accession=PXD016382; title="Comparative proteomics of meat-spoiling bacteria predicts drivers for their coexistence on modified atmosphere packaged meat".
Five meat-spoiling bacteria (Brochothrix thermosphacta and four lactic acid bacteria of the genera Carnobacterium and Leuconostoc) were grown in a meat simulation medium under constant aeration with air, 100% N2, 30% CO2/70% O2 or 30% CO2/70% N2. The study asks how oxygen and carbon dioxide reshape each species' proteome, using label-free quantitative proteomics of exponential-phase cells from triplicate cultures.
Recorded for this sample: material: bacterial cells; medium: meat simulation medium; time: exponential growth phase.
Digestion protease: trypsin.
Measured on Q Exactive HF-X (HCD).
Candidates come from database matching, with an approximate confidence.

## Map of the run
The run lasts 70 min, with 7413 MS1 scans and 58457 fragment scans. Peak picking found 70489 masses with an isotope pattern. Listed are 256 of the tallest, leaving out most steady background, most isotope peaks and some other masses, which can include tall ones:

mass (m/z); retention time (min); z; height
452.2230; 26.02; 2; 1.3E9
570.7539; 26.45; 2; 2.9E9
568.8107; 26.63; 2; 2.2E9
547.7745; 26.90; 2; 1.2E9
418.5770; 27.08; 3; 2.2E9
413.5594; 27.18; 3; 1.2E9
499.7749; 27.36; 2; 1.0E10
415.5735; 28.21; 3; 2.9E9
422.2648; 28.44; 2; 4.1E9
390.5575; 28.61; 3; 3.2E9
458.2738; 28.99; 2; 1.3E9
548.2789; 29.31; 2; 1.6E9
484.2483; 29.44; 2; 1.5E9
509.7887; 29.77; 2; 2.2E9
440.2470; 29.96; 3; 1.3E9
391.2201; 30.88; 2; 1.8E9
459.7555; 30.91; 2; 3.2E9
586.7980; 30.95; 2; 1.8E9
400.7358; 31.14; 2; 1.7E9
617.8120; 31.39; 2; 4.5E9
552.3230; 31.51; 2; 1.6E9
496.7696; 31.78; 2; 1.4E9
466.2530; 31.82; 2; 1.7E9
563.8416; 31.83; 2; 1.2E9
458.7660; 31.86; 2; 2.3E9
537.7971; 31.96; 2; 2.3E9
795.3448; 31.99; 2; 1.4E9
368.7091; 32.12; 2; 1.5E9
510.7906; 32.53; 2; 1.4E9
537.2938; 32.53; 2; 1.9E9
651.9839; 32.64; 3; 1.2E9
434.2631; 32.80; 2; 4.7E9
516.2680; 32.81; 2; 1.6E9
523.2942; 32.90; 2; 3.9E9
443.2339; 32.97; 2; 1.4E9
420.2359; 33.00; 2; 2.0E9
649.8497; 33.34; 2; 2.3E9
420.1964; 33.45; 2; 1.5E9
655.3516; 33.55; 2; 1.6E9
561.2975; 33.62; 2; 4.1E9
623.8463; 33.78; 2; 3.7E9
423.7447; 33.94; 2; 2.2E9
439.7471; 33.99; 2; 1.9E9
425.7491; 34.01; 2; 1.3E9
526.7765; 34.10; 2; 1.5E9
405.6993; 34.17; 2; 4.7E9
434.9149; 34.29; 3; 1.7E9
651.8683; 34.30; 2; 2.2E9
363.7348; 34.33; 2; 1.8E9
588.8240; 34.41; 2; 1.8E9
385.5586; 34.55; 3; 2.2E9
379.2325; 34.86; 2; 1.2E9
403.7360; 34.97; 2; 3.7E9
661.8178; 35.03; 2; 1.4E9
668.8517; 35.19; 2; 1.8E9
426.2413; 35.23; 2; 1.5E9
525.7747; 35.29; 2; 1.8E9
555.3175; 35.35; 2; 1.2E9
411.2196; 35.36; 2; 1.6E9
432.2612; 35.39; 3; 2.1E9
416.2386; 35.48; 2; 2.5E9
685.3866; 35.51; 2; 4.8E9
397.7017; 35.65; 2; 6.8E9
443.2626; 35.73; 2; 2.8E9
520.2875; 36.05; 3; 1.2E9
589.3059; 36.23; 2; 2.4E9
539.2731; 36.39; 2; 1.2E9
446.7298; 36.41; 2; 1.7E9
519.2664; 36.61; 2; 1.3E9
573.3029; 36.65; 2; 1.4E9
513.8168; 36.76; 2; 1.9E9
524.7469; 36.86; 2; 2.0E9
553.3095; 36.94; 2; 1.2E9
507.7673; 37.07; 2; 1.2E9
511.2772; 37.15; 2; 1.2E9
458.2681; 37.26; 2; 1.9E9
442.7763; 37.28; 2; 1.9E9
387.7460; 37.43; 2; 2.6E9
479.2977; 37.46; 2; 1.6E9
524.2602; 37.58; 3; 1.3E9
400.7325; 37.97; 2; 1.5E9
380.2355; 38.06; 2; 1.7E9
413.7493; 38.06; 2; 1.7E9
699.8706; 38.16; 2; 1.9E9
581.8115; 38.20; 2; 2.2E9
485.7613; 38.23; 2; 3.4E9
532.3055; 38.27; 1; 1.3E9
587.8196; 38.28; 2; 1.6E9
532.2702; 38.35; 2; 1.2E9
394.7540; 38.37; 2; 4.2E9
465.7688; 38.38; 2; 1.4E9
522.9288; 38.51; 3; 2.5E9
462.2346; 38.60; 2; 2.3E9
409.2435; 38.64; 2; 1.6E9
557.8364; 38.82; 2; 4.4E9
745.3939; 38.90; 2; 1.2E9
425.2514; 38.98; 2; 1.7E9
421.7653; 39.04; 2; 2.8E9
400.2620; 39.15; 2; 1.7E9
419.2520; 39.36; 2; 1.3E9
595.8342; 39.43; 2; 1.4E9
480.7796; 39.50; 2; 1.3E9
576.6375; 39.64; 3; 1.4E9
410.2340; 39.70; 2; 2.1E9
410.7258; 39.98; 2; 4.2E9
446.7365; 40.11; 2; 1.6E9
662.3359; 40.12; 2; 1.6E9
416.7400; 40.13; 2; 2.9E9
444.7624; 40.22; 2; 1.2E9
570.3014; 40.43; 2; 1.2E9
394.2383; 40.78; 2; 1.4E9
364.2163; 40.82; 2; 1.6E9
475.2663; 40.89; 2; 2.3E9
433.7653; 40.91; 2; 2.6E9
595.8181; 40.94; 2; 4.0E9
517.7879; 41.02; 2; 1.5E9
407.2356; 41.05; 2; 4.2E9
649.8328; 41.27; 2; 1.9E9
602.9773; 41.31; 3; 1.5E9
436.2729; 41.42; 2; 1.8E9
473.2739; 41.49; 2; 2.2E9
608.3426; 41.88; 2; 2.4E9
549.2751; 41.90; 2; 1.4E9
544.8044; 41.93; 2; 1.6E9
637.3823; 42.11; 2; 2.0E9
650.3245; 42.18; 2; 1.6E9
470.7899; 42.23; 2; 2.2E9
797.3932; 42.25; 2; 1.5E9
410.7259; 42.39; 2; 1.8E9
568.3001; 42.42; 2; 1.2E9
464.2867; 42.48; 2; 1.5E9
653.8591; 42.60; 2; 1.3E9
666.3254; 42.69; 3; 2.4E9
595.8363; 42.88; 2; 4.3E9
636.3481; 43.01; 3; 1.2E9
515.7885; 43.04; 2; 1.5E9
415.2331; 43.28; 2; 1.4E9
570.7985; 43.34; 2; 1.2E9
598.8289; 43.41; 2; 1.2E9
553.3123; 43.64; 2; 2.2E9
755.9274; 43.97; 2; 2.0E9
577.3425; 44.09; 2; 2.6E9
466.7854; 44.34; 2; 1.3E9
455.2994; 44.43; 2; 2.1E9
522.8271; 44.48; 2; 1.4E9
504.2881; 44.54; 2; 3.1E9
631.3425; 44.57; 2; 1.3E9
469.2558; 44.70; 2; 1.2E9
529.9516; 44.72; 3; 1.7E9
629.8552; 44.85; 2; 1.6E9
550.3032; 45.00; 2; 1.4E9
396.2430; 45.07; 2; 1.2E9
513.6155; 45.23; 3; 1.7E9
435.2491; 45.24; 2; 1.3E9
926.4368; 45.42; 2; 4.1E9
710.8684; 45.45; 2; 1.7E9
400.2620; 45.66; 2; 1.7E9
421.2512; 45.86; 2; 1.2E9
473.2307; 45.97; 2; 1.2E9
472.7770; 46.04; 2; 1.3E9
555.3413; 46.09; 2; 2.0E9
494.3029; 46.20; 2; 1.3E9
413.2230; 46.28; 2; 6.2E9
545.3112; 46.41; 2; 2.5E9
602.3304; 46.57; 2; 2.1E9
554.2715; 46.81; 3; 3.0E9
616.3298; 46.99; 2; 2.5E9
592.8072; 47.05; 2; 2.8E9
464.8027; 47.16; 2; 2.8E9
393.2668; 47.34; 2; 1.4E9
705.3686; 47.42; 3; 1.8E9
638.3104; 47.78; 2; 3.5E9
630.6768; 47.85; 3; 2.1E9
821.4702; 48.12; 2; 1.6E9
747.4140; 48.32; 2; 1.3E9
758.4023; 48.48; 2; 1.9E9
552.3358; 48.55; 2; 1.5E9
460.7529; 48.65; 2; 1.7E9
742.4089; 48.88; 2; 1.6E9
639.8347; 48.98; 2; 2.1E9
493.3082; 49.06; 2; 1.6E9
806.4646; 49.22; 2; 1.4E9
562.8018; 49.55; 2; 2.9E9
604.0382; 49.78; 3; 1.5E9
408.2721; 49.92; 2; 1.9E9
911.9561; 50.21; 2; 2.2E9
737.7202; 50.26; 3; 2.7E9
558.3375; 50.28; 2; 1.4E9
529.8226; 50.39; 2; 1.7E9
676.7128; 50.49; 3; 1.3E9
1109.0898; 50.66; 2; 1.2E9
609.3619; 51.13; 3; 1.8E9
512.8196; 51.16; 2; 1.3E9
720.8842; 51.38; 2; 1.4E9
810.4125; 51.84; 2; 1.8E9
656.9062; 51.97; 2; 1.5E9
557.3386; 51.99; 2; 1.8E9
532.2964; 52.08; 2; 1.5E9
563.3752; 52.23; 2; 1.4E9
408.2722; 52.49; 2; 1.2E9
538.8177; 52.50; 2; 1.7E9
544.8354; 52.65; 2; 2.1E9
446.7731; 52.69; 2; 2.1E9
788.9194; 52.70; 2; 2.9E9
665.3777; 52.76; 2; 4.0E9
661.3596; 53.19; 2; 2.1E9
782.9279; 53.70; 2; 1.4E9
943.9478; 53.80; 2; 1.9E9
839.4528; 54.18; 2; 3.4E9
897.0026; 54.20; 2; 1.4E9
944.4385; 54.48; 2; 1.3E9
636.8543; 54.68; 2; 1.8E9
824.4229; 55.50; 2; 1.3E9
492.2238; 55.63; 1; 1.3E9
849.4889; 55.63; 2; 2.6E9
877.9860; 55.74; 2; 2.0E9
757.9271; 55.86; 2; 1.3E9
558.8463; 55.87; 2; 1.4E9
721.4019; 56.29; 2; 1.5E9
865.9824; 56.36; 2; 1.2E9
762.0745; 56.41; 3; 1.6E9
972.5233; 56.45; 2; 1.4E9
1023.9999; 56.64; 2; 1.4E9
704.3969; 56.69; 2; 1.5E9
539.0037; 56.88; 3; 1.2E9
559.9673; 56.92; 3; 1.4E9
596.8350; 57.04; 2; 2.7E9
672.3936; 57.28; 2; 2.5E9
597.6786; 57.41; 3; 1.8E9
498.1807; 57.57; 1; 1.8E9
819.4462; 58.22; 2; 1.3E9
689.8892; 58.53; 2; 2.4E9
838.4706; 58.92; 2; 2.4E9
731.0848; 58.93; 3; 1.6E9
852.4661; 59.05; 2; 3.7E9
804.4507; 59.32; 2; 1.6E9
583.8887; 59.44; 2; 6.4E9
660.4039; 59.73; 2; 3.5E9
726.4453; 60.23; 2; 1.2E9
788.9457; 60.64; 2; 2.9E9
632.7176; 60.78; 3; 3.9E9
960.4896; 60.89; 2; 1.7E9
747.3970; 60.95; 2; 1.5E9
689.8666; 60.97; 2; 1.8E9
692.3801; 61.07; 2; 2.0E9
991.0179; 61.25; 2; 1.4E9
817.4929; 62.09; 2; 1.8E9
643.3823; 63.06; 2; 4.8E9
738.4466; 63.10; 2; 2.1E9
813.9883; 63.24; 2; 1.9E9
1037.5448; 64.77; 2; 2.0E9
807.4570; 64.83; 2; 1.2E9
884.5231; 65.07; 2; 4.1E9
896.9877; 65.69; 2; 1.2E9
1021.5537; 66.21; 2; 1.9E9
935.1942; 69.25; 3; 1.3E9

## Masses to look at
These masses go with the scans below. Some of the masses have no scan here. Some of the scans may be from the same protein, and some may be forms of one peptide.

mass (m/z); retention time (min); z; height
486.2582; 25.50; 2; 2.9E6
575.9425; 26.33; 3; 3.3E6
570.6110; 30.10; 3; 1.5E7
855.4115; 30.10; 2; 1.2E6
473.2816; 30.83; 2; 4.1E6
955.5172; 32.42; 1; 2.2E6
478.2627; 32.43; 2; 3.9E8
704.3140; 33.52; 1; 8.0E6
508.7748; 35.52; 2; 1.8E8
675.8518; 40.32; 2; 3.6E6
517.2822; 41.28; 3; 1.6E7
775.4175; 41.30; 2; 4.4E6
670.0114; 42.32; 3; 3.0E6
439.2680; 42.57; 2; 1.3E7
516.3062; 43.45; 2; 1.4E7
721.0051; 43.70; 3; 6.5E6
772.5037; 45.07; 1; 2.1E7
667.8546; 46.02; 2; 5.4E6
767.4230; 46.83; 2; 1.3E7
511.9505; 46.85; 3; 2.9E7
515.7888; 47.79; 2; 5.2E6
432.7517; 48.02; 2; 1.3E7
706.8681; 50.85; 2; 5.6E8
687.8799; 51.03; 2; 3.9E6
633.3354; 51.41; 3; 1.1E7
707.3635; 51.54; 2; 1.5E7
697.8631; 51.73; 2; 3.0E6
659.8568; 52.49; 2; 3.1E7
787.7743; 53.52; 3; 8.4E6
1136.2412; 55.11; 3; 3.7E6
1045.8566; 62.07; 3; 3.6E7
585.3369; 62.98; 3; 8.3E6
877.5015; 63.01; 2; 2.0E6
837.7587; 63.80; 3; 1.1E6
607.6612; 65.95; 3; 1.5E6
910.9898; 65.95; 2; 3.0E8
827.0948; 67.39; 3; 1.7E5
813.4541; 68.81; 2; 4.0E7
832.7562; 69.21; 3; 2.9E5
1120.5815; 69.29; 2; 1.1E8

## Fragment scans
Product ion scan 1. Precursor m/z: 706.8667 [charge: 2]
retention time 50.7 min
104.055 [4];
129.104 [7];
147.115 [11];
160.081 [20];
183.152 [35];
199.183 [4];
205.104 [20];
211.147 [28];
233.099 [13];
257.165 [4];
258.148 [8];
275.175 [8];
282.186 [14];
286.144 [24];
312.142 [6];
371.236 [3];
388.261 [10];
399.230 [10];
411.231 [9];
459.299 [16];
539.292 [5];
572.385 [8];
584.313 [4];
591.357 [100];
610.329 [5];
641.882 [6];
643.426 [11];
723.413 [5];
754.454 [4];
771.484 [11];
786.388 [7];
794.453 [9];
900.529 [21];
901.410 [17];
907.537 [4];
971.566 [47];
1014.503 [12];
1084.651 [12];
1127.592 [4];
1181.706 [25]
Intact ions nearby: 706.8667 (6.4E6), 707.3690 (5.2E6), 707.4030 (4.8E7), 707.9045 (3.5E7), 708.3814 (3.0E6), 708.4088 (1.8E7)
Hits: {"GDILIDGGNTFYK": 0.90}
Assignments: 129.104: y1-H2O, 147.115: y1, 258.148: a3, 286.144: b3, 371.236: a4, 399.230: b4, 786.388: y7, 1014.503: y9, 1127.592: y10
Likely also present: MTPLAEQALALQK, 2+, precursor 707.40. Ions: 233.099: b2, 275.175: y2, 388.261: y3, 459.299: y4, 572.385: y5, 643.426: y6, 771.484: y7, 900.529: y8, 971.566: y9, 1084.651: y10, 1181.706: y11

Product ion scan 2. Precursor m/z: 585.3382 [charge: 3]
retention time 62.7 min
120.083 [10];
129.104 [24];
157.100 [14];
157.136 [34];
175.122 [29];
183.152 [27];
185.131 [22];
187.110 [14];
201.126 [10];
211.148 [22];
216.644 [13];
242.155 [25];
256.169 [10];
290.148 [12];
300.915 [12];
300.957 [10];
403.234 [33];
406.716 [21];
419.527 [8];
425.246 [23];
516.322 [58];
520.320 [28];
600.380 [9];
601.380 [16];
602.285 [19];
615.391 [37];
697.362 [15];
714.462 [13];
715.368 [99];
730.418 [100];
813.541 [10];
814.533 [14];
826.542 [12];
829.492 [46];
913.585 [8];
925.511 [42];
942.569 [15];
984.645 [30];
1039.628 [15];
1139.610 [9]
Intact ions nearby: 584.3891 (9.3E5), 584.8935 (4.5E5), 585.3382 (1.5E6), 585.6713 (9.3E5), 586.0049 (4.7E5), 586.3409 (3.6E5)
Hits: {"KDAETGLPLVDVILDR": 0.99}
Assignments: 175.122: y1, 183.152: internal LP-CO, 211.148: internal LP, 290.148: y2, 403.234: y3, 406.716: b8²⁺, 425.246: internal PLVD, 516.322: y4, 520.320: y9²⁺, 602.285: b6, 615.391: y5, 697.362: b7-H2O, 715.368: b7, 730.418: y6, 829.492: y7, 925.511: b9, 942.569: y8, 1039.628: y9, 1139.610: b11

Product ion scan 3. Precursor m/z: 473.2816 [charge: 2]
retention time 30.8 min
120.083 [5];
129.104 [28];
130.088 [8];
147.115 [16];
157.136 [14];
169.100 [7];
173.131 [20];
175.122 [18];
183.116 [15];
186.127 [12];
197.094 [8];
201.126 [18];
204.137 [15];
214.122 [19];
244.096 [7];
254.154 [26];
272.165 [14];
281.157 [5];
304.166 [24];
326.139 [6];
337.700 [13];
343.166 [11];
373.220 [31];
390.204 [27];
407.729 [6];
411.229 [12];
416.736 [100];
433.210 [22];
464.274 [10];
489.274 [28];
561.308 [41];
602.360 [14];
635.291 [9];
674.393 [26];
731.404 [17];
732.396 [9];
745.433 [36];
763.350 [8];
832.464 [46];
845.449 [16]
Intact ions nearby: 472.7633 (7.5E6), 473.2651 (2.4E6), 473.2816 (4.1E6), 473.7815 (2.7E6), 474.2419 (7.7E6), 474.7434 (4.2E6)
Hits: {"ISALKEER": 0.99}
Assignments: 173.131: a2, 175.122: y1, 183.116: b2-H2O, 201.126: b2, 254.154: b3-H2O, 272.165: b3, 281.157: y4²⁺, 304.166: y2, 337.700: y5²⁺, 373.220: y6²⁺, 407.729: y7-H2O²⁺, 416.736: y7²⁺, 433.210: y3, 464.274: precursor-H2O²⁺, 561.308: y4, 674.393: y5, 745.433: y6, 832.464: y7

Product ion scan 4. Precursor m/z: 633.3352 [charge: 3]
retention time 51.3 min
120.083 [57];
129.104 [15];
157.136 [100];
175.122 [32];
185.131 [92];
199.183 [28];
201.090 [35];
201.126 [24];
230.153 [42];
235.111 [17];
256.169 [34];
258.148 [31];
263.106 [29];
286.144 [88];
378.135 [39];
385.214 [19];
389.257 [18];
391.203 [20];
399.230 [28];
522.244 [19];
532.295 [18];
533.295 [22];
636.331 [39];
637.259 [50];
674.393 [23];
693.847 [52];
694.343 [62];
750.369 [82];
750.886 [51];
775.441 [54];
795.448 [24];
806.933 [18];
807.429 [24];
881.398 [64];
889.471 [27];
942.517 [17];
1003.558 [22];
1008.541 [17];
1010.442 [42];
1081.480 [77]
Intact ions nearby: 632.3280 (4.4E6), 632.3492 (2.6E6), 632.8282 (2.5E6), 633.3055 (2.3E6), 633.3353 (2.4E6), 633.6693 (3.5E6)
Hits: {"GDILIDGGNTFYKDTIR": 0.99}
Assignments: 120.083: Imm-F, 175.122: y1, 258.148: a3, 286.144: b3, 389.257: y3, 399.230: b4, 636.331: y11²⁺, 693.847: y12²⁺, 694.343: y12²⁺ M+1, 795.448: y6, 806.933: y14²⁺, 807.429: y14²⁺ M+1, 942.517: y7

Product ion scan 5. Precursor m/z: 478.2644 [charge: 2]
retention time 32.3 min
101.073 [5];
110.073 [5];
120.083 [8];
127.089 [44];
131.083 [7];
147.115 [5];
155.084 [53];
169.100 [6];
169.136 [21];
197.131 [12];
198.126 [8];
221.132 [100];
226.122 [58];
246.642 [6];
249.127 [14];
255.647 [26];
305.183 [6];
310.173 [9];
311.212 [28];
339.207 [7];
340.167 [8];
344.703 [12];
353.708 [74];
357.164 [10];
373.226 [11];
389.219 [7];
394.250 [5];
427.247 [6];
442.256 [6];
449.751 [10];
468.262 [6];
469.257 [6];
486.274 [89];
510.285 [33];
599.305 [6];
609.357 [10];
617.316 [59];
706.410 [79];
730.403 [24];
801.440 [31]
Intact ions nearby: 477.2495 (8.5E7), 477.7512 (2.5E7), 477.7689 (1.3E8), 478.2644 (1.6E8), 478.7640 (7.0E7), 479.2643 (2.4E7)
Hits: {"GPAIMPGGQK": 0.99}
Assignments: 101.073: Imm-Q, 127.089: a2, 147.115: y1, 155.084: b2, 169.100: internal PA, 198.126: a3, 226.122: b3, 311.212: a4, 339.207: b4, 340.167: internal PGGQ, 389.219: y4, 449.751: y9²⁺, 469.257: precursor-H2O²⁺, 486.274: y5, 617.316: y6, 730.403: y7, 801.440: y8
Likely also present: TFPVHTPR, 2+, precursor 477.77. Ions: 249.127: b2, 373.226: y3, 510.285: y4, 609.357: y5, 706.410: y6

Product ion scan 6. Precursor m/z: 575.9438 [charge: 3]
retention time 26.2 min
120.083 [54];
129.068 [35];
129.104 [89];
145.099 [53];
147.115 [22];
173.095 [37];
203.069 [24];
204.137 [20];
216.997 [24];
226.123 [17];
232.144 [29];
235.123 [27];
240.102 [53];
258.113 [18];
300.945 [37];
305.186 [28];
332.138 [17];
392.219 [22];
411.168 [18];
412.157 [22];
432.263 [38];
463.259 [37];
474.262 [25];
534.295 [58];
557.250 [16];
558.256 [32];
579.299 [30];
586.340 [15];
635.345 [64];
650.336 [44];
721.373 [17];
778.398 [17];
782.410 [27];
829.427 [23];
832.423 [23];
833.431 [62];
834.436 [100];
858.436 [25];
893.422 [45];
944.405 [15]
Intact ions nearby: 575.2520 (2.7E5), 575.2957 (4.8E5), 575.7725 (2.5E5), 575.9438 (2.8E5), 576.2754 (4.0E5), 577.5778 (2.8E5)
Hits: {"TATM[Oxidation]HGNTNFTAASTGK": 0.99}
Assignments: 120.083: Imm-F, 129.104: y1-H2O, 145.099: a2, 147.115: y1, 173.095: b2, 204.137: y2, 305.186: y3, 392.219: y4, 463.259: y5, 534.295: y6, 635.345: y7, 782.410: y8, 944.405: b9

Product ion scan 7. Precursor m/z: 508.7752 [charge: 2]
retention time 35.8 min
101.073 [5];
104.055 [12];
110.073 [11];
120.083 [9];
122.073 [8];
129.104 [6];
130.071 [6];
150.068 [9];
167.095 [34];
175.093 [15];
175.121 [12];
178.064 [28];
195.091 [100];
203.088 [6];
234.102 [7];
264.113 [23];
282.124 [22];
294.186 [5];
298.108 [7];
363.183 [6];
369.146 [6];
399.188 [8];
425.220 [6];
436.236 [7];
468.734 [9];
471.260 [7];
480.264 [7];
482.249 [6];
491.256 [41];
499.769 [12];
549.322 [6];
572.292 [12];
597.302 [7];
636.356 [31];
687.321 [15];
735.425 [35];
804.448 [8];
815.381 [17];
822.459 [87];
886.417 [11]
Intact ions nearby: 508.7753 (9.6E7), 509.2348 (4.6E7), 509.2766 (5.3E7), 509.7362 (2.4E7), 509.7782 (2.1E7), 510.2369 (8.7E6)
Hits: {"GHSVSIFNR": 0.99}
Assignments: 110.073: Imm-H, 120.083: Imm-F, 167.095: a2, 175.121: y1, 195.091: b2, 264.113: b3-H2O, 282.124: b3, 363.183: b4-H2O, 436.236: y3, 471.260: y8-H2O²⁺, 480.264: y8²⁺, 499.769: precursor-H2O²⁺, 549.322: y4, 636.356: y5, 735.425: y6, 804.448: y7-H2O, 822.459: y7
Likely also present: MAQDFSYR, 2+, precursor 509.24. Ions: 203.088: b2, 425.220: y3, 572.292: y4, 687.321: y5, 815.381: y6, 886.417: y7

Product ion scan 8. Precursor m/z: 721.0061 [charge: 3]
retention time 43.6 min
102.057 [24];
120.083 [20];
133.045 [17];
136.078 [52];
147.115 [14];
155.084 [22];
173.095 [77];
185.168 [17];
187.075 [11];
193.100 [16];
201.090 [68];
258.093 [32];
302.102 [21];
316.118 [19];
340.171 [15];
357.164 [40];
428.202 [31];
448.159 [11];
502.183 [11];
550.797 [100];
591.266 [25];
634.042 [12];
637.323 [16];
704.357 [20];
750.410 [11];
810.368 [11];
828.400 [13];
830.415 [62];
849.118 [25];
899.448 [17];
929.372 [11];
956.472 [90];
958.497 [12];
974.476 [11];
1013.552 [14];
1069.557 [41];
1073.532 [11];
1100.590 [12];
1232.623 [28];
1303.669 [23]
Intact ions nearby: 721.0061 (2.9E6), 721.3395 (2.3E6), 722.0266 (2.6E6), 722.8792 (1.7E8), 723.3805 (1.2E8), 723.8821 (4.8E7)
Hits: {"AEDGEPC[Carbamidomethyl]VAYIGAD[Dehydrated]GAGHYVK": 0.35, "something unlisted": 0.65}
Assignments: 102.057: Imm-E, 133.045: Imm-C(cam), 136.078: Imm-Y, 147.115: y1, 173.095: a2, 187.075: internal GE, 201.090: b2, 258.093: internal PC[Carbamidomethyl], 302.102: internal EDG, 316.118: b3, 357.164: internal PC[Carbamidomethyl]V, 428.202: internal PC[Carbamidomethyl]VA, 502.183: b5, 591.266: internal PC[Carbamidomethyl]VAY, 704.357: internal PC[Carbamidomethyl]VAYI, 830.415: y16²⁺, 899.448: y9, 929.372: b9, 956.472: y10, 1069.557: y11, 1232.623: y12, 1303.669: y13

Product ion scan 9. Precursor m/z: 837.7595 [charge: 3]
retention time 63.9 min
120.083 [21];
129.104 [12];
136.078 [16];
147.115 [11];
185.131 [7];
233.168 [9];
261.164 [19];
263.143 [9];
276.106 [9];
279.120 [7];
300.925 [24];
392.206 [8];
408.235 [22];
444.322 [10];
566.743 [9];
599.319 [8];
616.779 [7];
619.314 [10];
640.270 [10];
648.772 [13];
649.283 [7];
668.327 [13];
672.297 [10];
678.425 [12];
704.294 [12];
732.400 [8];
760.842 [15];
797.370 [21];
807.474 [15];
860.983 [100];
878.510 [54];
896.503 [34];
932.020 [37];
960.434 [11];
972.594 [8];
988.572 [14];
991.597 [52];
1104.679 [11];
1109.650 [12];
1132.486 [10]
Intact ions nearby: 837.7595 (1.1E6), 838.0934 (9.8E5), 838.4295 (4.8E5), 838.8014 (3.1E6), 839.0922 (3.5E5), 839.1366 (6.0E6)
Hits: {"M[Oxidation]VHNGIEYGDM[Oxidation]QLIAEAYALLK": 0.99}
Assignments: 129.104: y1-H2O, 136.078: Imm-Y, 147.115: y1, 185.131: internal IA, 276.106: internal M[Oxidation]Q, 444.322: y4, 566.743: b10²⁺, 640.270: b11²⁺, 668.327: b6, 678.425: y6, 704.294: b12²⁺, 760.842: b13²⁺, 797.370: b7, 807.474: y7, 878.510: y8, 960.434: b8, 991.597: y9, 1104.679: y10, 1132.486: b10

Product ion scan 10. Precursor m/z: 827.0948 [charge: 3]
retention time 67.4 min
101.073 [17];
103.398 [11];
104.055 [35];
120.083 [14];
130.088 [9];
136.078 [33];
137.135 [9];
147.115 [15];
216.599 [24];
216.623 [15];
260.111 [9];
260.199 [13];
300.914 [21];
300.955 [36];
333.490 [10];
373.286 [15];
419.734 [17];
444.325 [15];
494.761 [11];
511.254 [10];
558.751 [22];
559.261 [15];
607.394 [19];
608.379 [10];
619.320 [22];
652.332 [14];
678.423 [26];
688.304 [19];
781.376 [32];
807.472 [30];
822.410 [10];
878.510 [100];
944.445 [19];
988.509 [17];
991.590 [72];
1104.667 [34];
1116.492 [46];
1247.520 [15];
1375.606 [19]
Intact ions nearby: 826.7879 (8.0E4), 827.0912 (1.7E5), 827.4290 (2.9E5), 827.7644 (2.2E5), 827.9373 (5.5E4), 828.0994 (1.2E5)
Relative to scan 9, the neutral mass is about 31.99 Da lighter. Shared peaks include scan 9's y1, y4, y6, y7, y8, y9 and y10. Moved by the same mass, divided by the ion's charge: that scan's b12²⁺ to 688.304.
Hits: {"MVHNGIEYGDMQLIAEAYALLK": 0.99}
Assignments: 101.073: Imm-Q, 104.055: Imm-M, 130.088: y1-NH3, 136.078: Imm-Y, 147.115: y1, 260.111: internal MQ, 260.199: y2, 373.286: y3, 444.325: y4, 558.751: b10²⁺, 607.394: y5, 652.332: b6, 678.423: y6, 688.304: b12²⁺, 781.376: b7, 807.472: y7, 878.510: y8, 944.445: b8, 991.590: y9, 1104.667: y10, 1116.492: b10, 1247.520: b11, 1375.606: b12

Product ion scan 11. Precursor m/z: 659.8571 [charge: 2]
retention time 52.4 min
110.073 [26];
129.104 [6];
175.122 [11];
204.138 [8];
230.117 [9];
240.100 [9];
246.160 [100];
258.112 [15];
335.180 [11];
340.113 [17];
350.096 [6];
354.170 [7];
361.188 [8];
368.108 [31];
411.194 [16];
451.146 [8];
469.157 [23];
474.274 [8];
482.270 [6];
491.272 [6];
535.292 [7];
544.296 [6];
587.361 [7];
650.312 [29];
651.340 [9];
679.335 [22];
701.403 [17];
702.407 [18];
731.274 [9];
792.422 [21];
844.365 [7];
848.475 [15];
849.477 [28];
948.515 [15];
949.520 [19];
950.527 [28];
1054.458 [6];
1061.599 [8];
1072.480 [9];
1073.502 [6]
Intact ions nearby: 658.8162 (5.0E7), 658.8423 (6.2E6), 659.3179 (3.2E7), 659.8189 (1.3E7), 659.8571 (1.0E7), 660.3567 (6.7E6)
Hits: {"QEIGVIGMGVMGK": 0.99}
Assignments: 129.104: y1-H2O, 204.138: y2, 230.117: a2, 240.100: b2-H2O, 258.112: b2, 335.180: y3, 354.170: b3-NH3, 411.194: b4-NH3, 491.272: y5, 651.340: precursor-NH3²⁺, 679.335: y7, 792.422: y8, 948.515: y10, 1061.599: y11

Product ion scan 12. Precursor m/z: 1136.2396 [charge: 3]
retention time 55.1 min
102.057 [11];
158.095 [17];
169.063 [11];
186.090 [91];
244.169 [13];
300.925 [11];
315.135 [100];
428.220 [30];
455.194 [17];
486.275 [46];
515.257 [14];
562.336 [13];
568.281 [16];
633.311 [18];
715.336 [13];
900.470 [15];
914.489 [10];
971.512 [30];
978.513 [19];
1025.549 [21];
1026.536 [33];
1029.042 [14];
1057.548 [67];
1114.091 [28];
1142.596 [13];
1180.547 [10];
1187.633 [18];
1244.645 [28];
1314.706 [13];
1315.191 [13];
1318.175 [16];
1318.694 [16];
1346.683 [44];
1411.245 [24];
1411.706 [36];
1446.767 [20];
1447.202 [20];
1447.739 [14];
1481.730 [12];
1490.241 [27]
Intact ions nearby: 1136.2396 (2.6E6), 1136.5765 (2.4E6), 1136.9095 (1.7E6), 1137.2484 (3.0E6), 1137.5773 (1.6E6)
Hits: {"NAELSAEGFNFIGTGVSGGEEGALKGPAIM[Oxidation]PGGQK": 0.90}
Assignments: 102.057: Imm-E, 158.095: a2, 169.063: b2-NH3, 186.090: b2, 315.135: b3, 428.220: b4, 486.275: y5, 515.257: b5, 568.281: b6-H2O, 633.311: y6, 715.336: b7, 900.470: y19²⁺, 914.489: y9, 971.512: y10, 978.513: y21²⁺, 1025.549: y23-CH4SO²⁺, 1029.042: y22²⁺, 1057.548: y23²⁺, 1114.091: y24²⁺, 1180.547: b11, 1187.633: y25²⁺, 1244.645: y26²⁺, 1318.175: y27²⁺, 1346.683: y28²⁺, 1481.730: y31-NH3²⁺, 1490.241: y31²⁺

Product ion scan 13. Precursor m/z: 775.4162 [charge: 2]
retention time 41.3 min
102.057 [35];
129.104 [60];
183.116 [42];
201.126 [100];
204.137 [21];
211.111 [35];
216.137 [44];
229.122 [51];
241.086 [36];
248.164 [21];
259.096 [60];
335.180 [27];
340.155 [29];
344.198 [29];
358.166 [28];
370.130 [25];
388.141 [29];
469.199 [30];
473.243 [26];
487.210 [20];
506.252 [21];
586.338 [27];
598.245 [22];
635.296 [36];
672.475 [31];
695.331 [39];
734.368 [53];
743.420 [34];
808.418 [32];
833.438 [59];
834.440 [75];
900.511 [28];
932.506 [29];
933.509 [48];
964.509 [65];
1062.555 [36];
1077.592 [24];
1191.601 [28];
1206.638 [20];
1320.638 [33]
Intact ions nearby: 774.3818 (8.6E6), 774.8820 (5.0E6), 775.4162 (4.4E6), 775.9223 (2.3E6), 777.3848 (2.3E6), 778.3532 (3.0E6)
Hits: {"SKQEIGVIGM[Oxidation]GVMGK": 0.90, "SKQEIGVIGMGVM[Oxidation]GK": 0.10}
The fragments leave the site open.
Assignments, taking the likeliest candidate: 102.057: Imm-E, 129.104: y1-H2O, 204.137: y2, 216.137: b2, 335.180: y3, 344.198: b3, 473.243: b4, 695.331: y7, 743.420: precursor-CH4SO²⁺, 808.418: y8, 900.511: y10-CH4SO, 964.509: y10, 1077.592: y11, 1206.638: y12

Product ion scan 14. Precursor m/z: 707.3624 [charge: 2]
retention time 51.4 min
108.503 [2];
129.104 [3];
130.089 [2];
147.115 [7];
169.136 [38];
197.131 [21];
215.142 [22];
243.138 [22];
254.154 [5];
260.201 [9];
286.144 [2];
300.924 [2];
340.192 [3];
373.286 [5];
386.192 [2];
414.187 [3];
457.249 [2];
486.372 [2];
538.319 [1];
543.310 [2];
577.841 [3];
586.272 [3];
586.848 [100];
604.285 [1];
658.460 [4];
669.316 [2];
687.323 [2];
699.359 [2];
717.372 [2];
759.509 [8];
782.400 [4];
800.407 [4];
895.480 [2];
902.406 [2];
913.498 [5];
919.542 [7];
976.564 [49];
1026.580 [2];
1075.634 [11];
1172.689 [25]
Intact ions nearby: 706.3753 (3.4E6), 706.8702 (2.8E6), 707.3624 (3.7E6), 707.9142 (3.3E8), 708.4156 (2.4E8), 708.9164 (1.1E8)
Hits: none found

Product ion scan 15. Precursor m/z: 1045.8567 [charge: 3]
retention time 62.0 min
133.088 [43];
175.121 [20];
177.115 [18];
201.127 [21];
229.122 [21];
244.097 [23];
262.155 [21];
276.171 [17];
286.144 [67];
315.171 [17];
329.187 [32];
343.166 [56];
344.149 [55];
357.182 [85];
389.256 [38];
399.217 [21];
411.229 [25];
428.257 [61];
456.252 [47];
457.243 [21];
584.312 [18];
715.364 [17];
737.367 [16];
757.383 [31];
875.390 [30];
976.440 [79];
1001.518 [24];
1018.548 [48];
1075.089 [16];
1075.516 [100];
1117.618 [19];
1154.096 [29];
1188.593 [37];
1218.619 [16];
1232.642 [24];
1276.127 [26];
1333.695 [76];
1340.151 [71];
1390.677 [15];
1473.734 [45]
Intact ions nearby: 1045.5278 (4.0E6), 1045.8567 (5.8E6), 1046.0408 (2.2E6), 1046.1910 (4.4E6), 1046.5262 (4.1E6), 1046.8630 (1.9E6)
Hits: no reliable match

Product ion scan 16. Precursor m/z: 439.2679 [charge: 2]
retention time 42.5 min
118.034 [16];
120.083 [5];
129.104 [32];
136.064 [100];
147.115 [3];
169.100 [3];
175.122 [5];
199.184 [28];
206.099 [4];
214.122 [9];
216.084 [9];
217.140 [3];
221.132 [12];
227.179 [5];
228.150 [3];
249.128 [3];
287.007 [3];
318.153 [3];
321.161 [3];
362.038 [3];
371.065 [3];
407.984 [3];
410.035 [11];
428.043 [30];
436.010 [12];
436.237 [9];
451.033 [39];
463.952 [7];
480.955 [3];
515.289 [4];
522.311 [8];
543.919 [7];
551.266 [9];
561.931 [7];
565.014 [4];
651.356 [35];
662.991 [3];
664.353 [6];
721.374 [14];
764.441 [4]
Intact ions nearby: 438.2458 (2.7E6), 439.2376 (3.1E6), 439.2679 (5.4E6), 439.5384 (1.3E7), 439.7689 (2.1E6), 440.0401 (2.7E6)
Hits: {"LIEAIYR": 0.98}
Assignments: 175.122: y1, 199.184: a2, 227.179: b2, 321.161: y2-NH3, 522.311: y4, 651.356: y5, 764.441: y6

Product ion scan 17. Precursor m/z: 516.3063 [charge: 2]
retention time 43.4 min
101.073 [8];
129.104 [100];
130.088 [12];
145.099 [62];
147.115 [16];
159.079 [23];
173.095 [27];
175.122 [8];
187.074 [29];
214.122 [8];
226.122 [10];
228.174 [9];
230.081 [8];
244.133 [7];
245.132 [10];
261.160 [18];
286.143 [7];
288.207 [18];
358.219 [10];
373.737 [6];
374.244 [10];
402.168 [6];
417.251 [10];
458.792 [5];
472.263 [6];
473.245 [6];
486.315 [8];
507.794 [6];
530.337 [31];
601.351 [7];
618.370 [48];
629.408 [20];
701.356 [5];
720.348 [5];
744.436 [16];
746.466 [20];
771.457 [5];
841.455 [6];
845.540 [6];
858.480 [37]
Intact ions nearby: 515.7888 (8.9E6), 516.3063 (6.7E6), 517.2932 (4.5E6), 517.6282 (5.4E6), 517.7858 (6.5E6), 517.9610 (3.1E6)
Hits: {"DAVKPFLNK": 0.99}
Assignments: 129.104: y1-H2O, 130.088: y1-NH3, 147.115: y1, 159.079: a2, 187.074: b2, 244.133: y2-NH3, 261.160: y2, 286.143: b3, 358.219: internal PFL, 373.737: y6²⁺, 374.244: y3, 458.792: y8²⁺, 472.263: internal PFLN, 486.315: internal KPFL, 507.794: precursor-NH3²⁺, 618.370: y5, 746.466: y6, 771.457: b7, 845.540: y7

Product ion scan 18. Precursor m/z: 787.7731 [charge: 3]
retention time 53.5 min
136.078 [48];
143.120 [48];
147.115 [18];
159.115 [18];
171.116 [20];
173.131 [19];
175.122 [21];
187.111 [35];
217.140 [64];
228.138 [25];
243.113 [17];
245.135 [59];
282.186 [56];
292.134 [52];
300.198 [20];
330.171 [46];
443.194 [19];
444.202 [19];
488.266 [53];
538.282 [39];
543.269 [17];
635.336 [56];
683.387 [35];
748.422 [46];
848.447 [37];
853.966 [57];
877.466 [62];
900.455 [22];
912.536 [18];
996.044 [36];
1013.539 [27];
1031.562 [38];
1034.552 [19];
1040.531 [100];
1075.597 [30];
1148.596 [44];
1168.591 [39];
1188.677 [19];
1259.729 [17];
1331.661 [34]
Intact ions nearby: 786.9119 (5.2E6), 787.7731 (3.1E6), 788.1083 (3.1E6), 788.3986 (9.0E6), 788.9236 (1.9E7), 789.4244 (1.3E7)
Hits: {"VSIAGNITSSTAALYTKPYLYK": 0.90}
Assignments: 136.078: Imm-Y, 147.115: y1, 159.115: a2, 187.111: b2, 243.113: internal AGN, 282.186: b3-H2O, 300.198: b3, 683.387: y5, 853.966: y15²⁺, 912.536: y7, 996.044: y18²⁺, 1013.539: b11-H2O, 1031.562: y19²⁺, 1075.597: y8, 1188.677: y9, 1259.729: y10
Likely also present: MLYQYELFGQQR, 2+, precursor 788.40. Ions: 175.122: y1, 245.135: b2, 488.266: y4, 635.336: y5, 748.422: y6, 877.466: y7, 1040.531: y8, 1168.591: y9, 1331.661: y10

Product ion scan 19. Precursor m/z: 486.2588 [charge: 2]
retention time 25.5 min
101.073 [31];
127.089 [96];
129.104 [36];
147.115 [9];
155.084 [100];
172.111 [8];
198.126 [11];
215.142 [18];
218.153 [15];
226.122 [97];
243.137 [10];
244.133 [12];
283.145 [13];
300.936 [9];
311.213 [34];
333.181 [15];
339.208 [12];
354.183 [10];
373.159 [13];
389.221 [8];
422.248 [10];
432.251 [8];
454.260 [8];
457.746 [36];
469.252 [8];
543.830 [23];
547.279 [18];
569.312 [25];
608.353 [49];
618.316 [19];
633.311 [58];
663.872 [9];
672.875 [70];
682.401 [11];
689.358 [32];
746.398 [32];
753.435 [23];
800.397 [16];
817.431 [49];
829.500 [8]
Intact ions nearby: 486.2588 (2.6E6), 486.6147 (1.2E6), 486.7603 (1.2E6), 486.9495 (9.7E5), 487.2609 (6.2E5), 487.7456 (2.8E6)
Compared with scan 5, the neutral mass is about 15.99 Da heavier. The peaks in common include scan 5's b2, b3, b4, y1 and y4. Shifted by that mass, divided by the ion's charge: that scan's y6 to 633.311, y7 to 746.398, y8 to 817.431, y9²⁺ to 457.746.
Hits: {"GPAIM[Oxidation]PGGQK": 0.99}
Assignments: 101.073: Imm-Q, 127.089: a2, 129.104: y1-H2O, 147.115: y1, 155.084: b2, 198.126: a3, 226.122: b3, 311.213: a4, 339.208: b4, 389.221: y4, 422.248: b5-CH4SO, 454.260: precursor-CH4SO²⁺, 457.746: y9²⁺, 469.252: y5-NH3, 569.312: y6-CH4SO, 633.311: y6, 682.401: y7-CH4SO, 746.398: y7, 753.435: y8-CH4SO, 817.431: y8

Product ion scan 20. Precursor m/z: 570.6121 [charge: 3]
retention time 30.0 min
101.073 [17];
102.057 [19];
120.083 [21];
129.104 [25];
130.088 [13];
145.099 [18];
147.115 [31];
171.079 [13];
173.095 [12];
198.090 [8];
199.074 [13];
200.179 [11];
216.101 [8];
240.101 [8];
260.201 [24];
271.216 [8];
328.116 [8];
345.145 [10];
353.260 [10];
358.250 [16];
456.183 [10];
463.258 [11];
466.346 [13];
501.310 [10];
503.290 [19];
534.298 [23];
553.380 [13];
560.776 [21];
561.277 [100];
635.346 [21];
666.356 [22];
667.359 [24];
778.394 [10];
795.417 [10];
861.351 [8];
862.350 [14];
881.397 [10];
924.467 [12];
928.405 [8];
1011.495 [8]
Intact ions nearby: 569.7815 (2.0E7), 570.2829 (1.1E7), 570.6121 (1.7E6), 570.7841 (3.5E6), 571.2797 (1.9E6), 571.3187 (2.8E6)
Compared with scan 6, this peptide measures about 16.00 Da lighter. Shared peaks include scan 6's b2, y1, y5, y6 and y7. Moved by the same mass: that scan's b9 to 928.405.
Hits: {"TATMHGNTNFTAASTGK": 0.90}
Assignments: 120.083: Imm-F, 129.104: y1-H2O, 130.088: y1-NH3, 145.099: a2, 147.115: y1, 173.095: b2, 463.258: y5, 534.298: y6, 635.346: y7, 928.405: b9

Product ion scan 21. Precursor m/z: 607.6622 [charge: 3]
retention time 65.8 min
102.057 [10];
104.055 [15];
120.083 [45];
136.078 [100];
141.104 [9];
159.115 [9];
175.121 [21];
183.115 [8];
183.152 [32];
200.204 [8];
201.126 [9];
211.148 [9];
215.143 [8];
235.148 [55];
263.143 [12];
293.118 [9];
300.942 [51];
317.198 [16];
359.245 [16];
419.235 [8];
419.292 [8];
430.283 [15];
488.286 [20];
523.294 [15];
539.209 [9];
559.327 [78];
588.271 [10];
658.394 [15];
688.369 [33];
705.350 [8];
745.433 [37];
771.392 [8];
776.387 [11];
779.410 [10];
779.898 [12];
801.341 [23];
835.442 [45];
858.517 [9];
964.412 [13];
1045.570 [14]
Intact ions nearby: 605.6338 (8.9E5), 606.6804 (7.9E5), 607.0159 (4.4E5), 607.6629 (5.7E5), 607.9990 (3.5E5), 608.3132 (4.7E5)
Hits: {"EAYELVAPIFEEIAAR": 0.99}
Assignments: 102.057: a1, 120.083: Imm-F, 136.078: Imm-Y, 175.121: y1, 183.152: internal PI-CO, 211.148: internal PI, 293.118: internal YE, 317.198: y3, 430.283: y4, 523.294: y9²⁺, 559.327: y5, 588.271: b5-H2O, 688.369: y6, 705.350: b6, 776.387: b7, 835.442: y7

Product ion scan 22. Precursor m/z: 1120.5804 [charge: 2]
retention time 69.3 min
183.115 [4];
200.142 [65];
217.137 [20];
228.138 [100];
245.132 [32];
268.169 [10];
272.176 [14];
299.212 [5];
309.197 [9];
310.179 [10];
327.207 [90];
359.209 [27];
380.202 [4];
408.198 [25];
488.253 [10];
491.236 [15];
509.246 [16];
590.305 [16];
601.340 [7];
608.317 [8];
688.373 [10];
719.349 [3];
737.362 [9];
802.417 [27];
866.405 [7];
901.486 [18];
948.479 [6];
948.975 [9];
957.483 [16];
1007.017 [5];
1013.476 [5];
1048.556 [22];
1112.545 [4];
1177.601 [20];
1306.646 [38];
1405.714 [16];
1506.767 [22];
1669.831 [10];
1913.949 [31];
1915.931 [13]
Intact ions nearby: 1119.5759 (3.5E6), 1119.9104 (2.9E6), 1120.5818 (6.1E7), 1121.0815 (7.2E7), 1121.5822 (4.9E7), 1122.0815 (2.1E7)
Hits: {"NLVPFYTVEEFVNSLESPR": 0.99}
Assignments: 200.142: a2, 217.137: internal PF-CO, 228.138: b2, 245.132: internal PF, 272.176: y2, 299.212: a3, 309.197: b3-H2O, 310.179: b3-NH3, 327.207: b3, 359.209: y3, 408.198: internal PFY, 488.253: y4, 509.246: internal PFYT, 601.340: y5, 608.317: internal PFYTV, 688.373: y6, 737.362: internal PFYTVE, 802.417: y7, 901.486: y8, 948.479: y16-H2O²⁺, 948.975: y16-NH3²⁺, 957.483: y16²⁺, 1007.017: y17²⁺, 1048.556: y9, 1177.601: y10, 1306.646: y11, 1405.714: y12, 1506.767: y13, 1669.831: y14, 1913.949: y16

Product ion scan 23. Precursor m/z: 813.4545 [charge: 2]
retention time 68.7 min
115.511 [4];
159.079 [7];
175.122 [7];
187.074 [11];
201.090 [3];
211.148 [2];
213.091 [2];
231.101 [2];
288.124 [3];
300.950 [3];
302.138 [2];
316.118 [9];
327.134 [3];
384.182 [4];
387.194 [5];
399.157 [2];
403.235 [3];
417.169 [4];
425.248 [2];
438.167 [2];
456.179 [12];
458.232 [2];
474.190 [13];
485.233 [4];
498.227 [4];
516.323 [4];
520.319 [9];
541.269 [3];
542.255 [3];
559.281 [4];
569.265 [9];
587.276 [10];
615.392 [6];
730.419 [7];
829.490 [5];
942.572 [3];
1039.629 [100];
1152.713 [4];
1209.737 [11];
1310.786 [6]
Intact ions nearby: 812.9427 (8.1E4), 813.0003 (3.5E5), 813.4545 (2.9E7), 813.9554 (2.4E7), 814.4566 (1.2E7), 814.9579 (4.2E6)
Compared with scan 2, this peptide measures about 128.10 Da lighter. Shared peaks include that scan's y3, y4, y5, y6, y7, y8, y9 and y9²⁺. Moved by the same mass: scan 2's b6 to 474.190 (b5 here), b7 to 587.276 (b6 here).
Hits: {"DAETGLPLVDVILDR": 0.99}
Assignments: 159.079: a2, 175.122: y1, 187.074: b2, 201.090: internal AE, 211.148: internal LP, 213.091: internal ET-H2O, 231.101: internal ET, 288.124: a3, 302.138: internal AET, 316.118: b3, 399.157: b4-H2O, 403.235: y3, 417.169: b4, 425.248: internal PLVD, 456.179: b5-H2O, 474.190: b5, 516.323: y4, 520.319: y9²⁺, 559.281: a6, 569.265: b6-H2O, 587.276: b6, 615.392: y5, 730.419: y6, 829.490: y7, 942.572: y8, 1039.629: y9, 1152.713: y10, 1209.737: y11, 1310.786: y12

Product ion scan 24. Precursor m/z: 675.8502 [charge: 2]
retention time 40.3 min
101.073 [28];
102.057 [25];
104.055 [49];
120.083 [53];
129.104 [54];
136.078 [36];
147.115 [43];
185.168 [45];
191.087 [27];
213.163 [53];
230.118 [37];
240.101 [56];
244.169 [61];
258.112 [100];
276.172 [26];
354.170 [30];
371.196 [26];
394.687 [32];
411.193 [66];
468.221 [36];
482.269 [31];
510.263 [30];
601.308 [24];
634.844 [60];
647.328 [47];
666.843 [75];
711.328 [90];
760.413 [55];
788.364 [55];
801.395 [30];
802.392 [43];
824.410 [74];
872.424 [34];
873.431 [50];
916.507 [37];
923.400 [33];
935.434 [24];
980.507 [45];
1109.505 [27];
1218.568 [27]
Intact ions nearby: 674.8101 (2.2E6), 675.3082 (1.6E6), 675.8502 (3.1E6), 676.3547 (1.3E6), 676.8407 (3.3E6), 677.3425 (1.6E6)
Relative to scan 11, this peptide measures about 31.99 Da heavier. Shared peaks include that scan's b2. Shifted by that mass: scan 11's y7 to 711.328, y8 to 824.410, y10 to 980.507.
Hits: {"QEIGVIGM[Oxidation]GVM[Oxidation]GK": 0.90}
Assignments: 101.073: a1, 102.057: Imm-E, 104.055: Imm-M, 129.104: y1-H2O, 147.115: y1, 185.168: internal VI-CO, 213.163: internal VI, 230.118: a2, 240.101: b2-H2O, 258.112: b2, 354.170: b3-NH3, 371.196: b3, 411.193: b4-NH3, 510.263: b5-NH3, 647.328: y7-CH4SO, 666.843: precursor-H2O²⁺, 711.328: y7, 760.413: y8-CH4SO, 824.410: y8, 916.507: y10-CH4SO, 980.507: y10

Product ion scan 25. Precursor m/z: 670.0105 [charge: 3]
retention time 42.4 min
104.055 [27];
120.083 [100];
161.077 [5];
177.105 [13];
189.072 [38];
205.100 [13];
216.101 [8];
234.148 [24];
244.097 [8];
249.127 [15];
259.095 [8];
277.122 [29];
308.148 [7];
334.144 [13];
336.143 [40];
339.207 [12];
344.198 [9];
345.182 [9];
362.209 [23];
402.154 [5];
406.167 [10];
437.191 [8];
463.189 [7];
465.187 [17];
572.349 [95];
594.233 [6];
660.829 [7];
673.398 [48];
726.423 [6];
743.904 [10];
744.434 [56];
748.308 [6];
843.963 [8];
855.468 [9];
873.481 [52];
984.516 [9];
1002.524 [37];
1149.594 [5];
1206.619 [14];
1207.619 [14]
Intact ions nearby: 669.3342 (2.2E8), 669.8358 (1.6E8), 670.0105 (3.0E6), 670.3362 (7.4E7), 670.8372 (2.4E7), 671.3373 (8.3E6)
Hits: unassigned

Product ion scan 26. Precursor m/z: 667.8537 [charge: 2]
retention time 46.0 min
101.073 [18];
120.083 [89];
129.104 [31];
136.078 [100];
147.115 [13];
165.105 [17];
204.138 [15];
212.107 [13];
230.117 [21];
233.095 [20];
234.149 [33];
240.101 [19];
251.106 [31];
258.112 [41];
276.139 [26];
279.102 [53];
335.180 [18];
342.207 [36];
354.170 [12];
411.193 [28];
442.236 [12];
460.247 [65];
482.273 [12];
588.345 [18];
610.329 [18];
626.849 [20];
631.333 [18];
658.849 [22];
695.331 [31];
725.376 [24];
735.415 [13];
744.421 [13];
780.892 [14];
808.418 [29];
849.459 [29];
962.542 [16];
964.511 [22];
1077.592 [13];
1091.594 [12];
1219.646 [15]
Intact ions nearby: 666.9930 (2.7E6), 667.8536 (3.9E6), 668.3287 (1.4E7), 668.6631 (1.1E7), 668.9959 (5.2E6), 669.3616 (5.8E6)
Compared with scan 24, the neutral mass is about 15.99 Da lighter. Recurring here: scan 24's b2 and y1. Moved by the same mass: that scan's y7 to 695.331, y8 to 808.418, y10 to 964.511.
Hits: {"QEIGVIGM[Oxidation]GVMGK": 0.95}
Assignments: 101.073: a1, 129.104: y1-H2O, 147.115: y1, 204.138: y2, 230.117: a2, 240.101: b2-H2O, 258.112: b2, 335.180: y3, 354.170: b3-NH3, 411.193: b4-NH3, 631.333: y7-CH4SO, 658.849: precursor-H2O²⁺, 695.331: y7, 744.421: y8-CH4SO, 808.418: y8, 964.511: y10, 1077.592: y11
Likely also present: YDFQTEGAEINFKPESK, 3+, precursor 668.33. Ions: 234.149: y2, 279.102: b2, 460.247: y4, 588.345: y5, 735.415: y6, 849.459: y7, 962.542: y8, 1091.594: y9, 1219.646: y11

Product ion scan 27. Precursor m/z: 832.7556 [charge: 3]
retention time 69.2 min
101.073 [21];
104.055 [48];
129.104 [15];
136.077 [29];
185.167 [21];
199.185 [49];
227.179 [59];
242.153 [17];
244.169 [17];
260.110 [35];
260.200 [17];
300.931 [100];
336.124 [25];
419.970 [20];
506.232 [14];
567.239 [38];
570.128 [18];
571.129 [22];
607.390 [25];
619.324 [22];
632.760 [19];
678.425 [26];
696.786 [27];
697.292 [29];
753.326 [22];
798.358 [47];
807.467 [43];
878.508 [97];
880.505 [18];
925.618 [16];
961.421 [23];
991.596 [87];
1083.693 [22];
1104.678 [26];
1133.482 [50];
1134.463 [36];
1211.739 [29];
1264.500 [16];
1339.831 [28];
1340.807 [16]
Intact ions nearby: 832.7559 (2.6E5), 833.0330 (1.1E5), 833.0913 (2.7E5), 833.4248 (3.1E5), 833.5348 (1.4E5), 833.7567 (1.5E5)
Compared with scan 9, this peptide measures about 15.01 Da lighter. Shared peaks include that scan's y6, y7, y8, y9 and y10. Shifted by that mass, divided by the ion's charge: scan 9's b11²⁺ to 632.760, b12²⁺ to 696.786, b13²⁺ to 753.326.
Hits: {"M[Oxidation]VHN[Deamidated]GIEYGDMQLIAEAYALLK": 0.80, "MVH[Oxidation]N[Deamidated]GIEYGDMQLIAEAYALLK": 0.10}
The fragments leave the site open.
Assignments, taking the likeliest candidate: 101.073: Imm-Q, 104.055: Imm-M, 129.104: y1-H2O, 136.077: Imm-Y, 199.185: internal LI-CO, 227.179: internal LI, 242.153: internal QL, 260.110: internal MQ, 260.200: y2, 336.124: internal YGD, 567.239: b10²⁺, 607.390: y5, 632.760: b11²⁺, 678.425: y6, 696.786: b12²⁺, 697.292: b12²⁺ M+1, 753.326: b13²⁺, 798.358: b7, 807.467: y7, 878.508: y8, 961.421: b8, 991.596: y9, 1104.678: y10, 1133.482: b10, 1264.500: b11

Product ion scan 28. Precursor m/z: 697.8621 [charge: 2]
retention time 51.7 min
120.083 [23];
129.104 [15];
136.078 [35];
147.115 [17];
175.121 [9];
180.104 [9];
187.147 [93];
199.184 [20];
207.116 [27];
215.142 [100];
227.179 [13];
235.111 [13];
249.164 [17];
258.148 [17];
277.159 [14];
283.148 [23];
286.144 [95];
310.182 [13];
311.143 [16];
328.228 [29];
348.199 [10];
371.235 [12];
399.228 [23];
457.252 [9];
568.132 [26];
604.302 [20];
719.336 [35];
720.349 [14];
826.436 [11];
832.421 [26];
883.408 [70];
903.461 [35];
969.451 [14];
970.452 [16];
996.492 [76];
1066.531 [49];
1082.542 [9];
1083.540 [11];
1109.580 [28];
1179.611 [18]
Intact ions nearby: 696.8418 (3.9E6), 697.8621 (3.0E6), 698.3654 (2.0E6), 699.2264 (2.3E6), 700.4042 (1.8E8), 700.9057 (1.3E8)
Hits: {"GDILID[Dehydrated]GGNTFYK": 0.45, "GDILIDGGNT[Dehydrated]FYK": 0.40, "something unlisted": 0.15}
The fragments leave the site open.
Assignments, taking the likeliest candidate: 120.083: Imm-F, 129.104: y1-H2O, 136.078: Imm-Y, 147.115: y1, 258.148: a3, 286.144: b3, 310.182: y2, 371.235: a4, 399.228: b4, 457.252: y3, 883.408: y8, 996.492: y9, 1109.580: y10

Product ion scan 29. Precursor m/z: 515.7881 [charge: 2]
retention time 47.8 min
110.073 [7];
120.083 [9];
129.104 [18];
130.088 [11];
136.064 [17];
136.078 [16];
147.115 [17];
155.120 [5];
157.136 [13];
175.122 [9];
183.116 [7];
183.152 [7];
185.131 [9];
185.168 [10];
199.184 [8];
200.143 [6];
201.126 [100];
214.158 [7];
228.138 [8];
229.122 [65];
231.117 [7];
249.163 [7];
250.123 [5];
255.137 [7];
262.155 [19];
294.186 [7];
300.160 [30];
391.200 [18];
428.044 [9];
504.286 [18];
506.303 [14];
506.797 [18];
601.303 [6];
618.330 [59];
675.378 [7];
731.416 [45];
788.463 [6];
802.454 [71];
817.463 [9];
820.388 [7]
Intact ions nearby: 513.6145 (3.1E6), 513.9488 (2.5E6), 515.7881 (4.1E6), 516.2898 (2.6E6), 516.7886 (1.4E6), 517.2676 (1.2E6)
Hits: {"N[Deamidated]LALNIESR": 0.98}
Assignments: 157.136: internal LA-CO, 175.122: y1, 185.131: internal LA, 200.143: internal LN-CO, 201.126: a2, 228.138: internal LN, 229.122: b2, 262.155: y2, 300.160: b3, 391.200: y3, 504.286: y4, 601.303: y5-NH3, 618.330: y5, 731.416: y6, 802.454: y7

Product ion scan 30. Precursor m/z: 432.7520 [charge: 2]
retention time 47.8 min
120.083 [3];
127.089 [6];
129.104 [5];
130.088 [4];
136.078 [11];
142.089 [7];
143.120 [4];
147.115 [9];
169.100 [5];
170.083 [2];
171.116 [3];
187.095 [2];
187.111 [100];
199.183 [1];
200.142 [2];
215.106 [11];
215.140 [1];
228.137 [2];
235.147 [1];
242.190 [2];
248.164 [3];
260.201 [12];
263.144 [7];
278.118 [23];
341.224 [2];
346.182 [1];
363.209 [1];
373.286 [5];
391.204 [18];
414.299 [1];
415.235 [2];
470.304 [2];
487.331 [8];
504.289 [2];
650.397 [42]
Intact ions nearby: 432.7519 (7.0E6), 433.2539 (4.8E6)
Hits: {"DVYNILK": 0.99}
Assignments: 129.104: y1-H2O, 130.088: y1-NH3, 136.078: Imm-Y, 147.115: y1, 187.111: a2, 200.142: internal NI-CO, 215.106: b2, 228.137: internal NI, 235.147: internal VY-CO, 242.190: y2-H2O, 260.201: y2, 263.144: internal VY, 278.118: internal YN, 341.224: internal NIL, 373.286: y3, 391.204: internal YNI, 470.304: y4-NH3, 487.331: y4, 504.289: internal YNIL, 650.397: y5

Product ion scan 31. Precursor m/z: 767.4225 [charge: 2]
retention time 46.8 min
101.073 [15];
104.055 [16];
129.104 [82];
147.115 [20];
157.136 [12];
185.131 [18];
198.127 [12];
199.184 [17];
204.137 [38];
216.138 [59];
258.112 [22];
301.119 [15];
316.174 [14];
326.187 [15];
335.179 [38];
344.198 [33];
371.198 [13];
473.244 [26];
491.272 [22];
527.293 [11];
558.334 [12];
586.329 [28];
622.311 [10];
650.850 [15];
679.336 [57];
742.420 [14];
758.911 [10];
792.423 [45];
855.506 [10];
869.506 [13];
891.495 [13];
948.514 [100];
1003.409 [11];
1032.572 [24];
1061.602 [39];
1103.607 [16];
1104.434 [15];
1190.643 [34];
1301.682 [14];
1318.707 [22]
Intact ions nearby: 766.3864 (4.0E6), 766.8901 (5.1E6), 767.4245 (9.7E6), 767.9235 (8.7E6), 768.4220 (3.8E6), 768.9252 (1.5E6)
Relative to scan 13, this peptide measures about 15.99 Da lighter. The peaks in common include that scan's b2, b3, b4, y2 and y3. Moved by the same mass: scan 13's y7 to 679.336, y8 to 792.423, y10 to 948.514, y11 to 1061.602, y12 to 1190.643.
Hits: {"SKQEIGVIGMGVMGK": 0.99}
Assignments: 101.073: Imm-Q, 104.055: Imm-M, 129.104: y1-H2O, 147.115: y1, 198.127: b2-H2O, 204.137: y2, 216.138: b2, 258.112: internal QE, 326.187: b3-H2O, 335.179: y3, 344.198: b3, 371.198: internal QEI, 473.244: b4, 491.272: y5, 558.334: a5, 586.329: b5, 622.311: y6, 650.850: y13-H2O²⁺, 679.336: y7, 742.420: b7, 758.911: precursor-NH3²⁺, 792.423: y8, 855.506: b8, 891.495: y9, 948.514: y10, 1061.602: y11, 1190.643: y12, 1301.682: y13-NH3, 1318.707: y13

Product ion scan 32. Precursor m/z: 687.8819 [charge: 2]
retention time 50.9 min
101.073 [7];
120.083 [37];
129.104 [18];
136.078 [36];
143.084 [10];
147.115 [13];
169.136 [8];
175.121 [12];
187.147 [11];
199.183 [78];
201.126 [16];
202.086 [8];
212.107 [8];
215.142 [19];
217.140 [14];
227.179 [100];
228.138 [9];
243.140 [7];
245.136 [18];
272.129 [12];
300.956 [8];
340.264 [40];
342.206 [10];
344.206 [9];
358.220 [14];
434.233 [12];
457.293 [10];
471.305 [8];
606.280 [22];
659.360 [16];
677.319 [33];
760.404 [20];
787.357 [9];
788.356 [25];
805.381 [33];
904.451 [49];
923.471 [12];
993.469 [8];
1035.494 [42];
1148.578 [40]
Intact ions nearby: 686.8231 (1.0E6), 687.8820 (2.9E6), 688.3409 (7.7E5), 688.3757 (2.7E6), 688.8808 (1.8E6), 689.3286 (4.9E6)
Hits: {"ILLMVQAGDATDK": 0.99}
Assignments: 101.073: Imm-Q, 129.104: y1-H2O, 147.115: y1, 199.183: a2, 217.140: internal LM-CO, 227.179: b2, 228.138: internal VQ, 245.136: internal LM, 340.264: b3, 344.206: internal LMV, 358.220: internal LLM, 434.233: y4, 457.293: internal LLMV, 471.305: b4, 606.280: y6, 677.319: y7, 788.356: y8-NH3, 805.381: y8, 904.451: y9, 1035.494: y10, 1148.578: y11

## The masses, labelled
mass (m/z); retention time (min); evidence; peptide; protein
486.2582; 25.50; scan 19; GPAIM[Oxidation]PGGQK; gndA
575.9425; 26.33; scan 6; TATM[Oxidation]HGNTNFTAASTGK; GW domain-containing protein (A0A2X0S6A5)
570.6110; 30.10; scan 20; TATMHGNTNFTAASTGK; GW domain-containing protein (A0A2X0S6A5)
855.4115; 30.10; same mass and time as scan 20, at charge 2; TATMHGNTNFTAASTGK; GW domain-containing protein (A0A2X0S6A5)
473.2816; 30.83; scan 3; ISALKEER; gndA
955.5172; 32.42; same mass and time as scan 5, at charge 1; GPAIMPGGQK; gndA
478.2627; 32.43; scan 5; GPAIMPGGQK; gndA
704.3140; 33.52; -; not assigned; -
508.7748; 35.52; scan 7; GHSVSIFNR; gndA
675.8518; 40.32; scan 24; QEIGVIGM[Oxidation]GVM[Oxidation]GK; gndA
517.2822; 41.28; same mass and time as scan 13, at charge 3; SKQEIGVIGM[Oxidation]GVMGK (site uncertain); gndA
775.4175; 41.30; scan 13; SKQEIGVIGM[Oxidation]GVMGK (site uncertain); gndA
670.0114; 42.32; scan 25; not assigned; -
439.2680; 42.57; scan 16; LIEAIYR; GW domain-containing protein (A0A2X0S6A5)
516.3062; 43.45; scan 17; DAVKPFLNK; gndA
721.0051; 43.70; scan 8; AEDGEPC[Carbamidomethyl]VAYIGAD[Dehydrated]GAGHYVK (only a guess); gndA, if the peptide is right
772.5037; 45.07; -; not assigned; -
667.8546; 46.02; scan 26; QEIGVIGM[Oxidation]GVMGK; gndA
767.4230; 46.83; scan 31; SKQEIGVIGMGVMGK; gndA
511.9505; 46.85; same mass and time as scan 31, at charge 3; SKQEIGVIGMGVMGK; gndA
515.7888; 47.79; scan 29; N[Deamidated]LALNIESR; gndA
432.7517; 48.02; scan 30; DVYNILK; GW domain-containing protein (A0A2X0S6A5)
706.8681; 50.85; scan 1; GDILIDGGNTFYK; gndA
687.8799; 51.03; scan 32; ILLMVQAGDATDK; gndA
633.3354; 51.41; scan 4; GDILIDGGNTFYKDTIR; gndA
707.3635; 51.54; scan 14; not assigned; -
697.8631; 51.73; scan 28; GDILID[Dehydrated]GGNTFYK (site uncertain); gndA
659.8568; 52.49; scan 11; QEIGVIGMGVMGK; gndA
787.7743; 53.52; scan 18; VSIAGNITSSTAALYTKPYLYK; GW domain-containing protein (A0A2X0S6A5)
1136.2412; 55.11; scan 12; NAELSAEGFNFIGTGVSGGEEGALKGPAIM[Oxidation]PGGQK; gndA
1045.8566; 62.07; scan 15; not assigned; -
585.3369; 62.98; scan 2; KDAETGLPLVDVILDR; gndA
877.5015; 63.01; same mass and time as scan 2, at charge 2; KDAETGLPLVDVILDR; gndA
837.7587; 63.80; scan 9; M[Oxidation]VHNGIEYGDM[Oxidation]QLIAEAYALLK; gndA
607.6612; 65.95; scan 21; EAYELVAPIFEEIAAR; gndA
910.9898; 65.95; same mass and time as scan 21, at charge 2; EAYELVAPIFEEIAAR; gndA
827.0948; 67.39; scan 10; MVHNGIEYGDMQLIAEAYALLK; gndA
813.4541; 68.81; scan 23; DAETGLPLVDVILDR; gndA
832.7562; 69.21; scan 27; M[Oxidation]VHN[Deamidated]GIEYGDMQLIAEAYALLK (site uncertain); gndA
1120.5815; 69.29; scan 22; NLVPFYTVEEFVNSLESPR; gndA

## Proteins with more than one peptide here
- Scans 1, 2, 3, 4, 5, 7, 9, 10, 11, 12, 13, 17, 19, 21, 22, 23, 24, 26, 27, 28, 29, 31 and 32: 16 peptides of 6-phosphogluconate dehydrogenase, decarboxylating (gndA, A0A1D2LDY5). These scans cover residues 2-34, 50-68, 70-82, 85-110, 112-162, 184-205, 242-257 and 290-297 of its 471 residues. Scan 8 may belong here too.
- Scans 6, 16, 18, 20 and 30: 4 peptides of GW domain-containing protein (BTBSAS_20132, A0A2X0S6A5). These scans cover residues 200-221, 299-315, 426-432 and 503-509 of its 509 residues.